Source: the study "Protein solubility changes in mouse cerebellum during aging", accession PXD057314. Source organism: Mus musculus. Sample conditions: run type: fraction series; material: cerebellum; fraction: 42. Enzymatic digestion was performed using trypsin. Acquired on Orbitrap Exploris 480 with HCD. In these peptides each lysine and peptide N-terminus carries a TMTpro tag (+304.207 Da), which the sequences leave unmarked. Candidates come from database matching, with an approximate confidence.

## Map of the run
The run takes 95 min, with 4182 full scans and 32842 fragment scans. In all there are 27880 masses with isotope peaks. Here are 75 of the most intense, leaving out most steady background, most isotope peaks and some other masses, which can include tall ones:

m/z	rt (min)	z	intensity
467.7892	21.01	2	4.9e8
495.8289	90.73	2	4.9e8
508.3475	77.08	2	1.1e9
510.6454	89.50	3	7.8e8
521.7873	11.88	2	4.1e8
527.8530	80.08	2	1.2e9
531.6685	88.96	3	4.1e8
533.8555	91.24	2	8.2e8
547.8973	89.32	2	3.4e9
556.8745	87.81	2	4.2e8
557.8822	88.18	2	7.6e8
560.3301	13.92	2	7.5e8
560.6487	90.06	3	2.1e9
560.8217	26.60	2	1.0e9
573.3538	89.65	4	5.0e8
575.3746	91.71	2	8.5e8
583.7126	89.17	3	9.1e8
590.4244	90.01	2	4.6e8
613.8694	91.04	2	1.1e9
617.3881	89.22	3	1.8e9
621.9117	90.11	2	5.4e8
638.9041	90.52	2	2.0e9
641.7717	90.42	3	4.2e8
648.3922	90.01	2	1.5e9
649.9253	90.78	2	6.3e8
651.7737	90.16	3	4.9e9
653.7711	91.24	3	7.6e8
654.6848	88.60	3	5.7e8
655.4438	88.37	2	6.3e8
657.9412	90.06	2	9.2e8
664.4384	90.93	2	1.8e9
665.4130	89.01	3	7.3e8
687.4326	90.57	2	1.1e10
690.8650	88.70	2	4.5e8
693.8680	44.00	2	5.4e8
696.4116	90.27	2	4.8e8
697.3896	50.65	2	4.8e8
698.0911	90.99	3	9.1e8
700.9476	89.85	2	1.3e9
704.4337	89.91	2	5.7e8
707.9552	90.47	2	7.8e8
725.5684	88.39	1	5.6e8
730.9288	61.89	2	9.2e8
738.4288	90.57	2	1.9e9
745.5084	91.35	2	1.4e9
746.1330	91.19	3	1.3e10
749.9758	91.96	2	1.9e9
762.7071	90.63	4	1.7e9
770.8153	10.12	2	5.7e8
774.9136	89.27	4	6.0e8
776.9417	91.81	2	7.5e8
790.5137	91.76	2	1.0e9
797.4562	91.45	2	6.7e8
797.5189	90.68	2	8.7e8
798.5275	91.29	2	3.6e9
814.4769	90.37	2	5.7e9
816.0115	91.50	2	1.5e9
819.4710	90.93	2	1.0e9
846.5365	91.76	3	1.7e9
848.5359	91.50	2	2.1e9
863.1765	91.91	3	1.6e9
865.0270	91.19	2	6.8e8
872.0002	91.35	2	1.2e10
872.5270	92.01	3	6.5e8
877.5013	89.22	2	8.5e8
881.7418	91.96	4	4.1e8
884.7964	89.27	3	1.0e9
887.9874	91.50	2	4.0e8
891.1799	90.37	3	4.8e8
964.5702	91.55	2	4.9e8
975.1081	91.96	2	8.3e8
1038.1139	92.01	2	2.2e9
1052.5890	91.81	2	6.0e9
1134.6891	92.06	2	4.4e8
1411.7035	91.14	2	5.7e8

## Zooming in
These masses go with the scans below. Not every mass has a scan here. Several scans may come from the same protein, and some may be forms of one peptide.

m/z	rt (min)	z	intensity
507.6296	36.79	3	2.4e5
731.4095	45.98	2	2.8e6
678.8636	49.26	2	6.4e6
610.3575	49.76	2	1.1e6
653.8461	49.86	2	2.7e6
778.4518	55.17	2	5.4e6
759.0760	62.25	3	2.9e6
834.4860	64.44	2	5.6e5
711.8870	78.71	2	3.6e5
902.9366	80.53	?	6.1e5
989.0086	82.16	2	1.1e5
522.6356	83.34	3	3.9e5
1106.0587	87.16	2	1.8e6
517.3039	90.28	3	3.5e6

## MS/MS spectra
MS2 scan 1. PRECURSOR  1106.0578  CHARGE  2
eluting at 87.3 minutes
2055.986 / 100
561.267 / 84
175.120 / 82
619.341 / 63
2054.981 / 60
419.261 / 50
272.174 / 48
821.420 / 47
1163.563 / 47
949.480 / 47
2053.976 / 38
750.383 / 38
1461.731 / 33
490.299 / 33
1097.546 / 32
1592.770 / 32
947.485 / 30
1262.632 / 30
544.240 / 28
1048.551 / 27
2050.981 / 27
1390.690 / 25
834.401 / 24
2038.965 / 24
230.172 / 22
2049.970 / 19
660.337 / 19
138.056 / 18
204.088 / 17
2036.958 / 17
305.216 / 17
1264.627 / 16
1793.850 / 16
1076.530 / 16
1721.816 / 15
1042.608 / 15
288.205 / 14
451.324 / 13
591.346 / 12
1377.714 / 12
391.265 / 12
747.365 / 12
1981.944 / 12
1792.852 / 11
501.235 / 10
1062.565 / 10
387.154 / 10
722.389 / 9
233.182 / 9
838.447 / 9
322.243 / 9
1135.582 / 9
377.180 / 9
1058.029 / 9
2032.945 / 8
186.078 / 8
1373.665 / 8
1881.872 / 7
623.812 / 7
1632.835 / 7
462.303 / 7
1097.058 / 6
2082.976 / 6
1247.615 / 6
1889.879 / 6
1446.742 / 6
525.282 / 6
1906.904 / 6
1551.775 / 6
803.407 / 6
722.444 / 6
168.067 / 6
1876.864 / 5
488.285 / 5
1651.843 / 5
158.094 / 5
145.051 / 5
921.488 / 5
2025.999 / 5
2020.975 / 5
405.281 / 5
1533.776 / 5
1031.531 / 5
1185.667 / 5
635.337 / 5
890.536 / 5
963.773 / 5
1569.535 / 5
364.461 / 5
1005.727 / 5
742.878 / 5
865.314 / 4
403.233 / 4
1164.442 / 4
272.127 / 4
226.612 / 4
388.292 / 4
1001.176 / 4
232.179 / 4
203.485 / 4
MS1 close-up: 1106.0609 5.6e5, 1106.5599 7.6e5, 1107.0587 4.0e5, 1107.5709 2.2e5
Ions assigned: [(175.120, "y1 +R"), (377.180, "y3 +SD"), (561.267, "y5 +PS"), (660.337, "y6 +V"), (747.365, "y7 +S"), (834.401, "y8 +S"), (947.485, "y9 +I"), (1076.530, "y10 +E"), (1163.563, "y11 +S"), (1262.632, "y12 +V"), (1390.690, "y13 +Q"), (1461.731, "y14 +A"), (1592.770, "y15 +M"), (1721.816, "y16 +E"), (1792.852, "y17 +A"), (419.261, "b1 +N"), (490.299, "b2 +A"), (619.341, "b3 +E"), (750.383, "b4 +M"), (821.420, "b5 +A"), (949.480, "b6 +Q"), (1048.551, "b7 +V"), (1135.582, "b8 +S"), (1264.627, "b9 +E"), (1377.714, "b10 +I"), (1551.775, "b12 +SS"), (158.094, "y1-NH3"), (544.240, "y5-NH3"), (1373.665, "y13-NH3"), (803.407, "b5-H2O"), (1031.531, "b7-NH3"), (1446.742, "b11-H2O"), (1533.776, "b12-H2O"), (1632.835, "b13-H2O"), (391.265, "a1"), (462.303, "a2"), (591.346, "a3"), (722.389, "a4"), (921.488, "a6"), (1097.058, "precursor-H2O++"), (1097.546, "precursor-NH3++"), (272.127, "PSS internal"), (387.154, "PSSD internal"), (305.216, "cleaved tag"), (1793.850, "y17 isotope")]
Peptide matches:
* NAEMAQVSEISSVPSSDR (confidence 99%)

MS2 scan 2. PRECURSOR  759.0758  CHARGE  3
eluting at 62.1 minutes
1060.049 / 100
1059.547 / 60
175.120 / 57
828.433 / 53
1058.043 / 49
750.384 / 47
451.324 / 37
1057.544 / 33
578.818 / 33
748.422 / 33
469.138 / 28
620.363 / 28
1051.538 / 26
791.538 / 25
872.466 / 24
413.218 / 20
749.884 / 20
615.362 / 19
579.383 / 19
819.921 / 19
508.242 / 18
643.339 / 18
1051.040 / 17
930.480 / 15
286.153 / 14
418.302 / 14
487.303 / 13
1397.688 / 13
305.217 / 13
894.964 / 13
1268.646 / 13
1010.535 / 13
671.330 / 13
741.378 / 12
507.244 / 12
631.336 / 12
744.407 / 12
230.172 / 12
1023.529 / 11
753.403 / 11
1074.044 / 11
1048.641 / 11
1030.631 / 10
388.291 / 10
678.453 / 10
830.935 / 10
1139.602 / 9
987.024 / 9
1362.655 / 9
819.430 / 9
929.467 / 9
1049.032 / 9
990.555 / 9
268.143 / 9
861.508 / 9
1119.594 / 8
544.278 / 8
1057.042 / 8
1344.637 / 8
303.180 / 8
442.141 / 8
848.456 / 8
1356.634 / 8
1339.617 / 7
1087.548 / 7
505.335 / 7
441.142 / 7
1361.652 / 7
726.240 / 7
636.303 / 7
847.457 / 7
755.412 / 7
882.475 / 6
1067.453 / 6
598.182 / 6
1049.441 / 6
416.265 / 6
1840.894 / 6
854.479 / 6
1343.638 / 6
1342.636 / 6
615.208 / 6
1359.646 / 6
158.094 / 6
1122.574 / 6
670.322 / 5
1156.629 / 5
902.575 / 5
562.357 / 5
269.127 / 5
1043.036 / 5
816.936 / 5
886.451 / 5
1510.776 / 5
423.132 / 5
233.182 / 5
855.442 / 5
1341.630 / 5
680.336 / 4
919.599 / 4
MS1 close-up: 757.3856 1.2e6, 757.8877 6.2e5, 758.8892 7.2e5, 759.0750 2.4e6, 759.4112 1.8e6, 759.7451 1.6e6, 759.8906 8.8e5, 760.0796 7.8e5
Ions assigned: [(175.120, "y1 +R"), (303.180, "y2 +Q"), (416.265, "y3 +L"), (487.303, "y4 +A"), (615.362, "y5 +Q"), (744.407, "y6 +E"), (872.466, "y7 +Q"), (1156.629, "y9 +QR"), (578.818, "y9++"), (643.339, "y10++ +E"), (828.433, "y13++ +QLE"), (929.467, "y15++ +SD"), (418.302, "b1 +L"), (505.335, "b2 +S"), (620.363, "b3 +D"), (748.422, "b4 +Q"), (861.508, "b5 +L"), (990.555, "b6 +E"), (1119.594, "b7 +E"), (830.935, "b11++"), (894.964, "b12++ +Q"), (930.480, "b13++ +A"), (987.024, "b14++ +L"), (158.094, "y1-NH3"), (286.153, "y2-NH3"), (855.442, "y7-NH3"), (1139.602, "y9-NH3"), (1268.646, "y10-NH3"), (1397.688, "y11-NH3"), (1510.776, "y12-NH3"), (819.430, "y13-H2O++"), (819.921, "y13-NH3++"), (1840.894, "y15-NH3"), (886.451, "b12-NH3++"), (753.403, "precursor-NH3+++"), (305.217, "cleaved tag")]
Peptide matches:
* LSDQLEEQRQEQALQR (confidence 99%)

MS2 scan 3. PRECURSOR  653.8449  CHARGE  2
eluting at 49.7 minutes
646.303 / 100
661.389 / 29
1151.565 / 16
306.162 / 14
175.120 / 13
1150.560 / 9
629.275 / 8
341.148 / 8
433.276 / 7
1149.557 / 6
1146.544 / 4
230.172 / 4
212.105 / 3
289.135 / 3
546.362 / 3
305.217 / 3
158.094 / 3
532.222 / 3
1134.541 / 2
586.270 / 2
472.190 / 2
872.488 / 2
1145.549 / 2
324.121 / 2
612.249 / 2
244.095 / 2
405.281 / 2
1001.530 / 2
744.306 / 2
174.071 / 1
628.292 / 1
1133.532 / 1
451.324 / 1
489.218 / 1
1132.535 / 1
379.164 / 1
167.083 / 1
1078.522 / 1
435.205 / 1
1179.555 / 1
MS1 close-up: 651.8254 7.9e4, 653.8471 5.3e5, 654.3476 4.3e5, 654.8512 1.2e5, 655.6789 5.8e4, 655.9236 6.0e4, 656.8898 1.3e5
Ions assigned: [(175.120, "y1 +R"), (306.162, "y2 +M"), (435.205, "y3 +E"), (646.303, "y5 +PN"), (433.276, "b1 +Q"), (546.362, "b2 +L"), (661.389, "b3 +D"), (872.488, "b5 +PN"), (1001.530, "b6 +E"), (158.094, "y1-NH3"), (289.135, "y2-NH3"), (532.222, "y4-NH3"), (628.292, "y5-H2O"), (629.275, "y5-NH3"), (744.306, "y6-NH3"), (405.281, "a1"), (212.105, "PN internal"), (244.095, "NE internal"), (341.148, "PNE internal"), (472.190, "PNEM internal"), (305.217, "cleaved tag")]
Peptide matches:
* QLDPNEMR (confidence 99%)

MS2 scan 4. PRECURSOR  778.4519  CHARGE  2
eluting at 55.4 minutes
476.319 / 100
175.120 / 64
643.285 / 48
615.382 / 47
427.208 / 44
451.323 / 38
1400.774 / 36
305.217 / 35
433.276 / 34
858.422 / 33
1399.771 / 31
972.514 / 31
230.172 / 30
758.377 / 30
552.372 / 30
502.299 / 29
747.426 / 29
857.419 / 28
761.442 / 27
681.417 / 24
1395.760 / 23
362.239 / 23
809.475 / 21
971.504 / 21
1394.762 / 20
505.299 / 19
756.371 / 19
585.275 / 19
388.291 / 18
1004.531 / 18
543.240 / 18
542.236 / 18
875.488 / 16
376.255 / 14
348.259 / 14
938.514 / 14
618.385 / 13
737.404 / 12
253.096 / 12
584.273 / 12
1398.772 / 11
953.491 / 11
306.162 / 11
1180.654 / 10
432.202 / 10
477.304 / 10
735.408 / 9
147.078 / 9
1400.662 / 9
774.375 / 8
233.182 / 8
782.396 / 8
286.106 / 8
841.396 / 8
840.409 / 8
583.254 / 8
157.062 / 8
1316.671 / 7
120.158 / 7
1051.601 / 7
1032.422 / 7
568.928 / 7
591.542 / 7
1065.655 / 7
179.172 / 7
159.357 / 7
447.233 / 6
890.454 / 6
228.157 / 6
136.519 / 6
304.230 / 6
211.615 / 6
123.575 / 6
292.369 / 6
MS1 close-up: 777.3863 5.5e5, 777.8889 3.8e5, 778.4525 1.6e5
Ions assigned: [(451.323, "y1 +K"), (552.372, "y2 +T"), (681.417, "y3 +E"), (809.475, "y4 +Q"), (938.514, "y5 +E"), (1051.601, "y6 +L"), (1180.654, "y7 +E"), (376.255, "b1 +A"), (505.299, "b2 +E"), (618.385, "b3 +L"), (747.426, "b4 +E"), (875.488, "b5 +Q"), (1004.531, "b6 +E"), (348.259, "a1"), (477.304, "a2"), (305.217, "cleaved tag")]
Peptide matches:
* AELEQETK (confidence 99%)

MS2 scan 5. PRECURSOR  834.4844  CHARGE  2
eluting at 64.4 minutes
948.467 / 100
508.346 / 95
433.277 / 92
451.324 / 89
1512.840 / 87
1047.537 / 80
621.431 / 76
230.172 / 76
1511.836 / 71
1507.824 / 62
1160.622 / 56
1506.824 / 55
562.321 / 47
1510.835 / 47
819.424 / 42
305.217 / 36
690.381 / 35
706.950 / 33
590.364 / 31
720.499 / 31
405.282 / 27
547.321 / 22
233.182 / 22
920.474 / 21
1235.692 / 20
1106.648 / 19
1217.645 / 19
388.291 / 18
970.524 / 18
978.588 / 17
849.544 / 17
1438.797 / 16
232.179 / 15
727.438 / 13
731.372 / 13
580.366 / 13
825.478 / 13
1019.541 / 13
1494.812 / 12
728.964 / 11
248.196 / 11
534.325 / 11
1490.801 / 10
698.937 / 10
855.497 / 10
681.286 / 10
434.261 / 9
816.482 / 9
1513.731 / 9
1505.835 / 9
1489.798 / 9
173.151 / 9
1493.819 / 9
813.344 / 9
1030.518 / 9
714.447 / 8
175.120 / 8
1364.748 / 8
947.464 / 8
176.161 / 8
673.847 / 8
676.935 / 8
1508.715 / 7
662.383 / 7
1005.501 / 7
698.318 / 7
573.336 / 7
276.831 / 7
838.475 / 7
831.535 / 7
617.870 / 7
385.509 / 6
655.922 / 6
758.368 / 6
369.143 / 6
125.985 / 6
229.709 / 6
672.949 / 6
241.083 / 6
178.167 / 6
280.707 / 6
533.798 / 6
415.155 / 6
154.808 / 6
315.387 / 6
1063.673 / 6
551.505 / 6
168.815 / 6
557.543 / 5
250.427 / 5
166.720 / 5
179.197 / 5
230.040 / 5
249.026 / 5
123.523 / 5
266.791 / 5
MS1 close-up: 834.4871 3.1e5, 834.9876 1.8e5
Ions assigned: [(451.324, "y1 +K"), (508.346, "y2 +G"), (621.431, "y3 +L"), (720.499, "y4 +V"), (849.544, "y5 +E"), (978.588, "y6 +E"), (1106.648, "y7 +Q"), (1235.692, "y8 +E"), (433.277, "b1 +Q"), (562.321, "b2 +E"), (690.381, "b3 +Q"), (819.424, "b4 +E"), (948.467, "b5 +E"), (1047.537, "b6 +V"), (1160.622, "b7 +L"), (1217.645, "b8 +G"), (831.535, "y5-H2O"), (1030.518, "b6-NH3"), (405.282, "a1"), (534.325, "a2"), (662.383, "a3"), (920.474, "a5"), (1019.541, "a6"), (825.478, "precursor-H2O++"), (305.217, "cleaved tag")]
Peptide matches:
* QEQEEVLGK (confidence 99%)

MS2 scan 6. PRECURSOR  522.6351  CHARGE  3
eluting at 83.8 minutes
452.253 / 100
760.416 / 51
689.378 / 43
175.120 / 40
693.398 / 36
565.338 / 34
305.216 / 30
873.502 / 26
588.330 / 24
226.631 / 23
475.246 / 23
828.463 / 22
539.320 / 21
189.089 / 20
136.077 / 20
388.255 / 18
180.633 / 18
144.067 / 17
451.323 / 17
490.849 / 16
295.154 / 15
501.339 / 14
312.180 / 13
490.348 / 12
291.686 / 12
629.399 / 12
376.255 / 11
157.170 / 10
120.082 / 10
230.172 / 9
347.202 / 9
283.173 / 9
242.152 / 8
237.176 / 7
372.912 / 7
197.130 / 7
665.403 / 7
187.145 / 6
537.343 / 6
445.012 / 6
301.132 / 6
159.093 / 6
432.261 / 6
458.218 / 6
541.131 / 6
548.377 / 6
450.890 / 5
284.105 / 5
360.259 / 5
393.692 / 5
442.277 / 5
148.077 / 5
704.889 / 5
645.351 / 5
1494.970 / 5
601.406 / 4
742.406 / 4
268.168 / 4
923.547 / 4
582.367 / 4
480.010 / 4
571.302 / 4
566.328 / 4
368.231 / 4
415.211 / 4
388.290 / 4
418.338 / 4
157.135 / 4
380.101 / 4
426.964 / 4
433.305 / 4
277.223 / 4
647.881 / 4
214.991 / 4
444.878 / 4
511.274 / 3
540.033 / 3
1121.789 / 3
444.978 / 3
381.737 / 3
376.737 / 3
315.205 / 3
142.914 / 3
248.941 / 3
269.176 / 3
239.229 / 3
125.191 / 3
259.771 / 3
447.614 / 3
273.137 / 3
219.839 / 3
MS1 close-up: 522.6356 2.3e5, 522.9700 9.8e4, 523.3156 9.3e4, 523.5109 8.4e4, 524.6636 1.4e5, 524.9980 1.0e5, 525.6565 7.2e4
Ions assigned: [(175.120, "y1 +R"), (312.180, "y2 +H"), (475.246, "y3 +Y"), (588.330, "y4 +L"), (689.378, "y5 +T"), (760.416, "y6 +A"), (873.502, "y7 +L"), (452.253, "b1 +M[Oxidation]"), (565.338, "b2 +L"), (693.398, "b3 +Q"), (295.154, "y2-NH3"), (458.218, "y3-NH3"), (571.302, "y4-NH3"), (742.406, "y6-H2O"), (501.339, "b2-CH4SO"), (629.399, "b3-CH4SO"), (537.343, "a2"), (665.403, "a3"), (242.152, "LQ internal"), (273.137, "YH-CO internal"), (301.132, "YH internal"), (136.077, "imm. Y"), (305.216, "cleaved tag")]
Peptide matches:
* M[Oxidation]LQLATLYHR (confidence 99%)

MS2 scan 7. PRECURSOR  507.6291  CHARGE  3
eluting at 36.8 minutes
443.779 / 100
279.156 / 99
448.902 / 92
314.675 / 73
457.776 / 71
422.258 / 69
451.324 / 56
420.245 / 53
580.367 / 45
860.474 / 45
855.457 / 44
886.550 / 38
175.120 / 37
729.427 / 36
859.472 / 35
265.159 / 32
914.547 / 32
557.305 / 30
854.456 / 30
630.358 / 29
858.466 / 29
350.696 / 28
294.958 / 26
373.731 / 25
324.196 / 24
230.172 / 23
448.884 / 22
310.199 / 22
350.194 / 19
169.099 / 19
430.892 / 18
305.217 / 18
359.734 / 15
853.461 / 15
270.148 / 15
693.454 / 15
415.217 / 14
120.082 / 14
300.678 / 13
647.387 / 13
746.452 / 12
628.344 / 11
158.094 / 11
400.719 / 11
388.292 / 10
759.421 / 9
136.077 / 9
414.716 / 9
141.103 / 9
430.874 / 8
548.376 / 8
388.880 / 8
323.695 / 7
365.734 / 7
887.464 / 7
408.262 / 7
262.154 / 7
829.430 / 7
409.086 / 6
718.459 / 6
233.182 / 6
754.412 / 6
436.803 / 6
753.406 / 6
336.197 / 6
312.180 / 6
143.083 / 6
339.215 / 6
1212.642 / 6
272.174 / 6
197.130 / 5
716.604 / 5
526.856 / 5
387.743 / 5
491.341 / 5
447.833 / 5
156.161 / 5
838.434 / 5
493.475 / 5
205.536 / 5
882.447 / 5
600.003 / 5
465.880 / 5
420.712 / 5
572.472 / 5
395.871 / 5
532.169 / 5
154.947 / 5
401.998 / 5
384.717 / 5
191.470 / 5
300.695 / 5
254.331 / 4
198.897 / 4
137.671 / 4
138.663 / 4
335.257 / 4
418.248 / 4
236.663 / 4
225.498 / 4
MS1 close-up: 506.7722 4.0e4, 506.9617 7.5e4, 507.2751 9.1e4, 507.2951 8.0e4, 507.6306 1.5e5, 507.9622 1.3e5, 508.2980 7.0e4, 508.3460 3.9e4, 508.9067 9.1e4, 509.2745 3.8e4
Ions assigned: [(451.324, "y1 +K"), (580.367, "y2 +E"), (693.454, "y3 +I"), (420.245, "b1 +D"), (557.305, "b2 +H"), (279.156, "b2++"), (628.344, "b3 +A"), (314.675, "b3++"), (350.194, "b4++ +A"), (414.716, "b5++ +E"), (270.148, "b2-H2O++"), (305.217, "cleaved tag")]
Peptide matches:
* DHAAEIEK (confidence 99%)

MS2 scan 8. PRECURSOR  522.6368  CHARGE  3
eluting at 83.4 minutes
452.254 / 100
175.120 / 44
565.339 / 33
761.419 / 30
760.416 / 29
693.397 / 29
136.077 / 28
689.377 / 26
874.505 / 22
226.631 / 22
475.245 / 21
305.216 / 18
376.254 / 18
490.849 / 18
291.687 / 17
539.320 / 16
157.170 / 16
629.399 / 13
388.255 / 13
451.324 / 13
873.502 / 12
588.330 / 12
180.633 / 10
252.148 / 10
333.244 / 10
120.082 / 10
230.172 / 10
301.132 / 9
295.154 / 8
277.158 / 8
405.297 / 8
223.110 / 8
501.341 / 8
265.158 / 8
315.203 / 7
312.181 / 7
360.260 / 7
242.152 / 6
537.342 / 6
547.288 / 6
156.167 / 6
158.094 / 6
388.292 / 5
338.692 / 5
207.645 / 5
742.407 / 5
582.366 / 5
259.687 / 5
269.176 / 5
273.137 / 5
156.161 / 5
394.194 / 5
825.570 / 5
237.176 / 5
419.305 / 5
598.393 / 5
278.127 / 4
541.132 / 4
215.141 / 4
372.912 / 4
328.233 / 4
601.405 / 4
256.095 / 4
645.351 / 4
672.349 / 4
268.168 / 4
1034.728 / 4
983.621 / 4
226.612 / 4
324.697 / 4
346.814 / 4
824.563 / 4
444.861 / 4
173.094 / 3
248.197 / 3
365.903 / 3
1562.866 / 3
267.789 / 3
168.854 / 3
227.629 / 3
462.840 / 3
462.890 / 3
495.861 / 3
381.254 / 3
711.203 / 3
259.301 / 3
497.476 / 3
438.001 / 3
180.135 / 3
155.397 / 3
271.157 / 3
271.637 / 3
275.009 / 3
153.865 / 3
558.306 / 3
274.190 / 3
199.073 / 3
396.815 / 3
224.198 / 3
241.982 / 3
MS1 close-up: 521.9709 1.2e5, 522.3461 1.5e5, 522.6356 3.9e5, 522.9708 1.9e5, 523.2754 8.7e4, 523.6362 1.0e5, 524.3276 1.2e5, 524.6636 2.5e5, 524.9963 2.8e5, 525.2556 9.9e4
Same precursor as scan 6 and at about the same time. The peaks in common include that scan's b3, y1, y2, y3, y4, y5, y6 and y7.
Ions assigned: [(175.120, "y1 +R"), (312.181, "y2 +H"), (475.245, "y3 +Y"), (588.330, "y4 +L"), (689.377, "y5 +T"), (760.416, "y6 +A"), (873.502, "y7 +L"), (452.254, "b1 +M[Oxidation]"), (565.339, "b2 +L"), (693.397, "b3 +Q"), (158.094, "y1-NH3"), (295.154, "y2-NH3"), (672.349, "y5-NH3"), (742.407, "y6-H2O"), (501.341, "b2-CH4SO"), (629.399, "b3-CH4SO"), (537.342, "a2"), (136.077, "imm. Y"), (305.216, "cleaved tag")]
Peptide matches:
* M[Oxidation]LQLATLYHR (confidence 99%)

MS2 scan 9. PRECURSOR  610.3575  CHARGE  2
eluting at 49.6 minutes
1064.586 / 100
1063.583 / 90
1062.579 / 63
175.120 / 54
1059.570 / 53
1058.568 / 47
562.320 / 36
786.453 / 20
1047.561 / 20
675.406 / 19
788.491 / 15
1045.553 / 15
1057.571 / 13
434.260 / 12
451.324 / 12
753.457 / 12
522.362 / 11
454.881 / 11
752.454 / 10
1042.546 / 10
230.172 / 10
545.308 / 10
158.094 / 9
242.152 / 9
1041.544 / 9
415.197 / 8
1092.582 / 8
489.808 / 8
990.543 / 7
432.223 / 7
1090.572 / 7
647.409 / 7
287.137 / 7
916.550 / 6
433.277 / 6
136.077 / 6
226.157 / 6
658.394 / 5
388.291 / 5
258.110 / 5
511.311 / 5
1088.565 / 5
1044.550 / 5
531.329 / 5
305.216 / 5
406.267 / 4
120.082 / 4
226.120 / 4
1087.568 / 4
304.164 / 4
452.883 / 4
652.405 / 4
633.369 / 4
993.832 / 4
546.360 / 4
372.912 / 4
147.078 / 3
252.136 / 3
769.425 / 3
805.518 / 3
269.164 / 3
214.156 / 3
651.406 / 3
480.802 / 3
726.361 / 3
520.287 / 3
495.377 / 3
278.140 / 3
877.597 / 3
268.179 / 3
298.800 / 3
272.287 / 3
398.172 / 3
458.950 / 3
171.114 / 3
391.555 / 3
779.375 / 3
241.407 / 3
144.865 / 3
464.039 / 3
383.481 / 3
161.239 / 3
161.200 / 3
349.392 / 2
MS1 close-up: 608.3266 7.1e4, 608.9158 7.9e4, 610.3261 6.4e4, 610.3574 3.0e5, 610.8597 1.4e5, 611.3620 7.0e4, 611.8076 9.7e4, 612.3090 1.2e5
Ions assigned: [(175.120, "y1 +R"), (304.164, "y2 +E"), (432.223, "y3 +Q"), (545.308, "y4 +L"), (658.394, "y5 +I"), (786.453, "y6 +Q"), (434.260, "b1 +E"), (562.320, "b2 +Q"), (675.406, "b3 +I"), (788.491, "b4 +L"), (916.550, "b5 +Q"), (158.094, "y1-NH3"), (287.137, "y2-NH3"), (415.197, "y3-NH3"), (769.425, "y6-NH3"), (406.267, "a1"), (647.409, "a3"), (305.216, "cleaved tag")]
Peptide matches:
* EQILQER (confidence 99%)

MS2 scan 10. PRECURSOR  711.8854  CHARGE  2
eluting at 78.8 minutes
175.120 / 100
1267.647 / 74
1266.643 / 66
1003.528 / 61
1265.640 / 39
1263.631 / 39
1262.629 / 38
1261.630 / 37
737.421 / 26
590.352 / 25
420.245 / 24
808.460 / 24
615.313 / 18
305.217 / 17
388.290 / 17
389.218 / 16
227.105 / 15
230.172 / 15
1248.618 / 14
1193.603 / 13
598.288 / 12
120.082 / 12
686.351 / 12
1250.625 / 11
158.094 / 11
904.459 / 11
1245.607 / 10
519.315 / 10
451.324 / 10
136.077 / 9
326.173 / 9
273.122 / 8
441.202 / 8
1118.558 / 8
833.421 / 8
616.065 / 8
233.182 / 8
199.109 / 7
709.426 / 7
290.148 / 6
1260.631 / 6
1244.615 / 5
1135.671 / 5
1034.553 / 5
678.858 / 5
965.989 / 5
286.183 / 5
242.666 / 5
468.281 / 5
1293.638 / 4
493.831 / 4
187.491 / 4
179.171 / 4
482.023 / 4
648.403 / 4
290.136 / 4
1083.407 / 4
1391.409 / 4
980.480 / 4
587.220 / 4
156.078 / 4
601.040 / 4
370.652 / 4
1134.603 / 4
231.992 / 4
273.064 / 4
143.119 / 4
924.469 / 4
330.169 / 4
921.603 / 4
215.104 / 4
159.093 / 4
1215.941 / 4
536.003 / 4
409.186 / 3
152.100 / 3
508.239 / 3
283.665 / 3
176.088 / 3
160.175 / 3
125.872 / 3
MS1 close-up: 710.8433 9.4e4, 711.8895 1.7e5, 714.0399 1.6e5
Ions assigned: [(175.120, "y1 +R"), (290.148, "y2 +D"), (389.218, "y3 +V"), (615.313, "y5 +PE"), (686.351, "y6 +A"), (833.421, "y7 +F"), (904.459, "y8 +A"), (1003.528, "y9 +V"), (420.245, "b1 +D"), (519.315, "b2 +V"), (590.352, "b3 +A"), (737.421, "b4 +F"), (808.460, "b5 +A"), (1034.553, "b7 +PE"), (158.094, "y1-NH3"), (273.122, "y2-NH3"), (598.288, "y5-NH3"), (709.426, "a4"), (326.173, "PEV internal"), (441.202, "PEVD internal"), (120.082, "imm. F"), (305.217, "cleaved tag")]
Peptide matches:
* DVAFAPEVDR (confidence 99%)

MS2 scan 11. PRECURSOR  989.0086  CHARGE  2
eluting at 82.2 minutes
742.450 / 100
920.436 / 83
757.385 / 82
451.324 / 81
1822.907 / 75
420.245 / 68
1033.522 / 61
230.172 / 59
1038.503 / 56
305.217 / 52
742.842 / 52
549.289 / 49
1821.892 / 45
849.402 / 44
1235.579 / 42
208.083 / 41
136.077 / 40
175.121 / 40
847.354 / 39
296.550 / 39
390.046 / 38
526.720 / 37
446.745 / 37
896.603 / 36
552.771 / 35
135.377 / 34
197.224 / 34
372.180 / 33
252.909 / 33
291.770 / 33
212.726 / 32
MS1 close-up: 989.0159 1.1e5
Ions assigned: [(451.324, "y1 +K"), (742.450, "y4 +FSG"), (420.245, "b1 +D"), (549.289, "b2 +E"), (849.402, "b5 +ENG"), (920.436, "b6 +A"), (1033.522, "b7 +I"), (1235.579, "b9 +SD"), (305.217, "cleaved tag")]
Peptide matches:
* DEENGAISDFSGK (confidence 90%)

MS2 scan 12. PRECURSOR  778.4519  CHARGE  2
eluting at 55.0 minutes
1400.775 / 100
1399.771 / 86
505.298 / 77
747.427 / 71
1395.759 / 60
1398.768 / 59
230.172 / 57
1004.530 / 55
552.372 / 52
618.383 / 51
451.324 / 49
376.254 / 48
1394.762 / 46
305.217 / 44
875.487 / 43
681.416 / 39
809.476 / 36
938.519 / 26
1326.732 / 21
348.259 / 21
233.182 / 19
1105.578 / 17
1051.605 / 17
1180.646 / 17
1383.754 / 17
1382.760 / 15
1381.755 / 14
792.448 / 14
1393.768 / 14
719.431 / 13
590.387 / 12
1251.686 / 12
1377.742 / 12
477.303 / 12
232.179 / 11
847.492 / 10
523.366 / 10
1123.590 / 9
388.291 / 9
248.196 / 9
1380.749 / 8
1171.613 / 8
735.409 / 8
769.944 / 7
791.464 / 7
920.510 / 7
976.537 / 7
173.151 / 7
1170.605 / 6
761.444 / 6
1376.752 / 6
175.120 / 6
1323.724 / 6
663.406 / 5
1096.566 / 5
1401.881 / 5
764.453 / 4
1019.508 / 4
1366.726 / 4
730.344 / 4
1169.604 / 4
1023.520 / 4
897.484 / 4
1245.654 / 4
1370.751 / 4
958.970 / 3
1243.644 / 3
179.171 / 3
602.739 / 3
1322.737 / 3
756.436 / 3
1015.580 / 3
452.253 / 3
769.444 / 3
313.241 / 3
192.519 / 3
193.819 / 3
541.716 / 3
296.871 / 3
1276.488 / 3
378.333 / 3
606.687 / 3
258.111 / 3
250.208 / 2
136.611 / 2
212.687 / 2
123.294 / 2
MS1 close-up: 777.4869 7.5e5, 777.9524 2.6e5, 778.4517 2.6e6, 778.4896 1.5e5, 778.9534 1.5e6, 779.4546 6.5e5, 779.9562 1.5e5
Same precursor as scan 4 and at about the same time. The peaks in common include scan 4's b6, y1, y2, y3, y4, y5, y6 and y7.
Ions assigned: [(451.324, "y1 +K"), (552.372, "y2 +T"), (681.416, "y3 +E"), (809.476, "y4 +Q"), (938.519, "y5 +E"), (1051.605, "y6 +L"), (1180.646, "y7 +E"), (376.254, "b1 +A"), (505.298, "b2 +E"), (618.383, "b3 +L"), (747.427, "b4 +E"), (875.487, "b5 +Q"), (1004.530, "b6 +E"), (1105.578, "b7 +T"), (663.406, "y3-H2O"), (791.464, "y4-H2O"), (792.448, "y4-NH3"), (920.510, "y5-H2O"), (348.259, "a1"), (477.303, "a2"), (590.387, "a3"), (719.431, "a4"), (847.492, "a5"), (976.537, "a6"), (769.444, "precursor-H2O++"), (769.944, "precursor-NH3++"), (258.111, "EQ internal"), (305.217, "cleaved tag")]
Peptide matches:
* AELEQETK (confidence 99%)

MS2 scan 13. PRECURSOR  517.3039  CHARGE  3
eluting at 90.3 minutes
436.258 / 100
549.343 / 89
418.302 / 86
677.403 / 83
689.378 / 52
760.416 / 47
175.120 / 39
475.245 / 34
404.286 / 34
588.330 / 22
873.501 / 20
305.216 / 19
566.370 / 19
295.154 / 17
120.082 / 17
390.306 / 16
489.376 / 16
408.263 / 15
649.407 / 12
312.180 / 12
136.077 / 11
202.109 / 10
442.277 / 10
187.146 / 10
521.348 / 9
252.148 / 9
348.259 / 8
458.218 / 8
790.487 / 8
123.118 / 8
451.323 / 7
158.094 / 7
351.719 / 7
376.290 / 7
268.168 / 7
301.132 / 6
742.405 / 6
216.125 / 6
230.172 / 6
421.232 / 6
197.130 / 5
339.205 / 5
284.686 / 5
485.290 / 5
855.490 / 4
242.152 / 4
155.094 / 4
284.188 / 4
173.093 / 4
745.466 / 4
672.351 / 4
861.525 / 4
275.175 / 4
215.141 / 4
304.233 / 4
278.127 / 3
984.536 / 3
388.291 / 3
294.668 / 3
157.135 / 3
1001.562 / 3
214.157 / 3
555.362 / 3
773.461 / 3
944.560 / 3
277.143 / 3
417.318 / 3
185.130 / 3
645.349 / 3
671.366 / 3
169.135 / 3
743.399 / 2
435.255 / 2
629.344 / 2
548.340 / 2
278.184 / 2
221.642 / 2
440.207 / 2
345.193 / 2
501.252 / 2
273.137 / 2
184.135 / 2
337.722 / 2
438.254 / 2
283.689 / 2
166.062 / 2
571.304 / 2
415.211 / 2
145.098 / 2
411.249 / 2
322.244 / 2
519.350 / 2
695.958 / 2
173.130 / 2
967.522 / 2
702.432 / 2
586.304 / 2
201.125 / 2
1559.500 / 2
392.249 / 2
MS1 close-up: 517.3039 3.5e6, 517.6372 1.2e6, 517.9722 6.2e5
Compared with scan 6, the neutral mass is about 15.99 Da lighter. Recurring here: scan 6's y1, y2, y3, y4, y5, y6 and y7. Shifted by that mass: that scan's b1 to 436.258, b2 to 549.343, b3 to 677.403.
Ions assigned: [(175.120, "y1 +R"), (312.180, "y2 +H"), (475.245, "y3 +Y"), (588.330, "y4 +L"), (294.668, "y4++"), (689.378, "y5 +T"), (345.193, "y5++"), (760.416, "y6 +A"), (873.501, "y7 +L"), (1001.562, "y8 +Q"), (436.258, "b1 +M"), (549.343, "b2 +L"), (677.403, "b3 +Q"), (790.487, "b4 +L"), (861.525, "b5 +A"), (158.094, "y1-NH3"), (295.154, "y2-NH3"), (458.218, "y3-NH3"), (571.304, "y4-NH3"), (671.366, "y5-H2O"), (672.351, "y5-NH3"), (742.405, "y6-H2O"), (855.490, "y7-H2O"), (984.536, "y8-NH3"), (773.461, "b4-NH3"), (944.560, "b6-H2O"), (408.263, "a1"), (521.348, "a2"), (649.407, "a3"), (145.098, "AT-CO internal"), (157.135, "LA-CO internal"), (173.093, "AT internal"), (185.130, "LA internal"), (187.146, "TL-CO internal"), (197.130, "TL-H2O internal"), (214.157, "LQ-CO internal"), (215.141, "TL internal"), (242.152, "LQ internal"), (273.137, "YH-CO internal"), (301.132, "YH internal"), (136.077, "imm. Y"), (305.216, "cleaved tag")]
Peptide matches:
* MLQLATLYHR (confidence 99%)

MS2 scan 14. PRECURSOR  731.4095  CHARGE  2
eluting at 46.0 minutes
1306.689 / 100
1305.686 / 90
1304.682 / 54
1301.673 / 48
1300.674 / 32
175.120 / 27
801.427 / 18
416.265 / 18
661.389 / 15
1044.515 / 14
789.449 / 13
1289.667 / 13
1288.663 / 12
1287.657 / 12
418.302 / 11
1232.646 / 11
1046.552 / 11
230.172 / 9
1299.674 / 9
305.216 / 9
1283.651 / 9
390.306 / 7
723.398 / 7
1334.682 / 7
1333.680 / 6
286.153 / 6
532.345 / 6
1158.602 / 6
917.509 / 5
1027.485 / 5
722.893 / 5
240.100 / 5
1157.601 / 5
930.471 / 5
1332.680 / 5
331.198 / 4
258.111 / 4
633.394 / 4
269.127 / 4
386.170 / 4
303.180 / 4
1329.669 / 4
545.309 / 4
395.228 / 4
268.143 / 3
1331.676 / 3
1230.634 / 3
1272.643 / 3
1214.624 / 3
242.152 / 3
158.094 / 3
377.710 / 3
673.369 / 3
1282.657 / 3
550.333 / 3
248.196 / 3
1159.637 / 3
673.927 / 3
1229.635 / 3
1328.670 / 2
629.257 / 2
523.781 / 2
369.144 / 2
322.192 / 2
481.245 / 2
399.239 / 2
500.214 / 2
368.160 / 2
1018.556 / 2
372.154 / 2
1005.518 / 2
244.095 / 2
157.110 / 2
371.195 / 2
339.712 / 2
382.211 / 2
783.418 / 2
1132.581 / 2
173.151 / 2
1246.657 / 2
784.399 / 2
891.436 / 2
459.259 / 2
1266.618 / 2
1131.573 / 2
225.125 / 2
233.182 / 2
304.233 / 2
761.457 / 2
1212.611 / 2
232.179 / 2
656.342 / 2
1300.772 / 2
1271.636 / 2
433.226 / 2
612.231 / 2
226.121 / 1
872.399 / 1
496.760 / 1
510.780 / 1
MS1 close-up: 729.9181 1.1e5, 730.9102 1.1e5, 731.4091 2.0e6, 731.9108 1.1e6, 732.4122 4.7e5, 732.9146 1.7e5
Ions assigned: [(175.120, "y1 +R"), (303.180, "y2 +Q"), (416.265, "y3 +L"), (545.309, "y4 +E"), (673.369, "y5 +Q"), (801.427, "y6 +Q"), (930.471, "y7 +E"), (1044.515, "y8 +N"), (418.302, "b1 +L"), (532.345, "b2 +N"), (661.389, "b3 +E"), (789.449, "b4 +Q"), (917.509, "b5 +Q"), (1046.552, "b6 +E"), (1159.637, "b7 +L"), (157.110, "y1-H2O"), (158.094, "y1-NH3"), (286.153, "y2-NH3"), (399.239, "y3-NH3"), (656.342, "y5-NH3"), (783.418, "y6-H2O"), (784.399, "y6-NH3"), (1027.485, "y8-NH3"), (390.306, "a1"), (633.394, "a3"), (761.457, "a4"), (1018.556, "a6"), (722.893, "precursor-NH3++"), (368.160, "EQQ-H2O internal"), (371.195, "QEL internal"), (372.154, "NEQ internal"), (386.170, "EQQ internal"), (500.214, "NEQQ internal"), (305.216, "cleaved tag"), (723.398, "precursor-NH3++ isotope")]
Peptide matches:
* LNEQQELQR (confidence 99%)

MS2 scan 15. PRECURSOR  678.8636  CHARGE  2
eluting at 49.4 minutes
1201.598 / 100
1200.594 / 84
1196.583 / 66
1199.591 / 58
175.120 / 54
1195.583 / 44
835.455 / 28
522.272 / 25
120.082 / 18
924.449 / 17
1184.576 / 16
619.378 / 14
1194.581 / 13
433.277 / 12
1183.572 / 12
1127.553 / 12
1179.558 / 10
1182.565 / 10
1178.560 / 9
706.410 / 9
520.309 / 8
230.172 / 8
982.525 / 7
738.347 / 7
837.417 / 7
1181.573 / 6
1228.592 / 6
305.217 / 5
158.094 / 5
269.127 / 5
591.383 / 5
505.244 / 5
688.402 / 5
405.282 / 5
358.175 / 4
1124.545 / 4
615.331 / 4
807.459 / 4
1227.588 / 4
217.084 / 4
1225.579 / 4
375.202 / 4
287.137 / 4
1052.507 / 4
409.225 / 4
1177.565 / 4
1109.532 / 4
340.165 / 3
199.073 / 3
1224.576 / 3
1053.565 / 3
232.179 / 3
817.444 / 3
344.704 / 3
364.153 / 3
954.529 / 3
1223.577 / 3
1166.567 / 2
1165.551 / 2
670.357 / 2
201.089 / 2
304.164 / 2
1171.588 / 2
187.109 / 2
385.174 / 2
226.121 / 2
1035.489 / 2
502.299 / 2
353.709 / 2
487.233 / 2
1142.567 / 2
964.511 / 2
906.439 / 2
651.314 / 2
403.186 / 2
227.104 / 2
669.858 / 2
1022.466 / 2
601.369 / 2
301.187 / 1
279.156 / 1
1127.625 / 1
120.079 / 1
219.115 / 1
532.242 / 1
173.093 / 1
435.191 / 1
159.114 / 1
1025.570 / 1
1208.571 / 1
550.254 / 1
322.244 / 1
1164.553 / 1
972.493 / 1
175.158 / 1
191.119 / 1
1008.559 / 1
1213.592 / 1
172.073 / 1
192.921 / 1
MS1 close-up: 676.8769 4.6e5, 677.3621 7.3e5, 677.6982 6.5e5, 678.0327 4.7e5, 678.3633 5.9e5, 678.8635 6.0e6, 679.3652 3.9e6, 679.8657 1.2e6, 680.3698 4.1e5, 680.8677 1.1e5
Ions assigned: [(175.120, "y1 +R"), (304.164, "y2 +E"), (375.202, "y3 +A"), (522.272, "y4 +F"), (651.314, "y5 +E"), (738.347, "y6 +S"), (837.417, "y7 +V"), (924.449, "y8 +S"), (433.277, "b1 +Q"), (520.309, "b2 +S"), (619.378, "b3 +V"), (706.410, "b4 +S"), (835.455, "b5 +E"), (982.525, "b6 +F"), (1053.565, "b7 +A"), (158.094, "y1-NH3"), (287.137, "y2-NH3"), (358.175, "y3-NH3"), (505.244, "y4-NH3"), (906.439, "y8-H2O"), (502.299, "b2-H2O"), (601.369, "b3-H2O"), (688.402, "b4-H2O"), (817.444, "b5-H2O"), (964.511, "b6-H2O"), (405.282, "a1"), (591.383, "a3"), (807.459, "a5"), (954.529, "a6"), (1025.570, "a7"), (669.858, "precursor-H2O++"), (364.153, "SEF internal"), (403.186, "SVSE internal"), (435.191, "SEFA internal"), (120.082, "imm. F"), (305.217, "cleaved tag"), (670.357, "precursor-H2O++ isotope")]
Peptide matches:
* QSVSEFAER (confidence 99%)

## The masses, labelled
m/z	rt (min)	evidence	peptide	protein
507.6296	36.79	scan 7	DHAAEIEK	Syne1
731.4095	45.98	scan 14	LNEQQELQR	Syne1
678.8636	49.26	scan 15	QSVSEFAER	Syne1
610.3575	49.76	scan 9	EQILQER	Syne1
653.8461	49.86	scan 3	QLDPNEMR	Sacs
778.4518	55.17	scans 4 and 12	AELEQETK	Syne1
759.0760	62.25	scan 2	LSDQLEEQRQEQALQR	Syne1
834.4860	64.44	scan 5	QEQEEVLGK	Syne1
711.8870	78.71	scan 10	DVAFAPEVDR	Syne1
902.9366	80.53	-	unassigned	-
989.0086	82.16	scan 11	DEENGAISDFSGK	Sacs
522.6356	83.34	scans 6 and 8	M[Oxidation]LQLATLYHR	Syne1
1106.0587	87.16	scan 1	NAEMAQVSEISSVPSSDR	Sacs
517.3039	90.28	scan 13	MLQLATLYHR	Syne1

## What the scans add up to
- Scans 1, 3 and 11: 3 peptides of Sacsin (Sacs, Q9JLC8). These scans cover residues 430-442, 2706-2723 and 3870-3877 of its 4582 residues.
- Scans 2, 4, 5, 6, 7, 8, 9, 10, 12, 13, 14 and 15: 9 peptides of Nesprin-1 (Syne1, Q6ZWR6). These scans cover residues 1040-1047, 1564-1572, 1806-1813, 2047-2056, 3060-3066, 4525-4533, 4750-4759, 6081-6096 and 7929-7937 of its 8799 residues.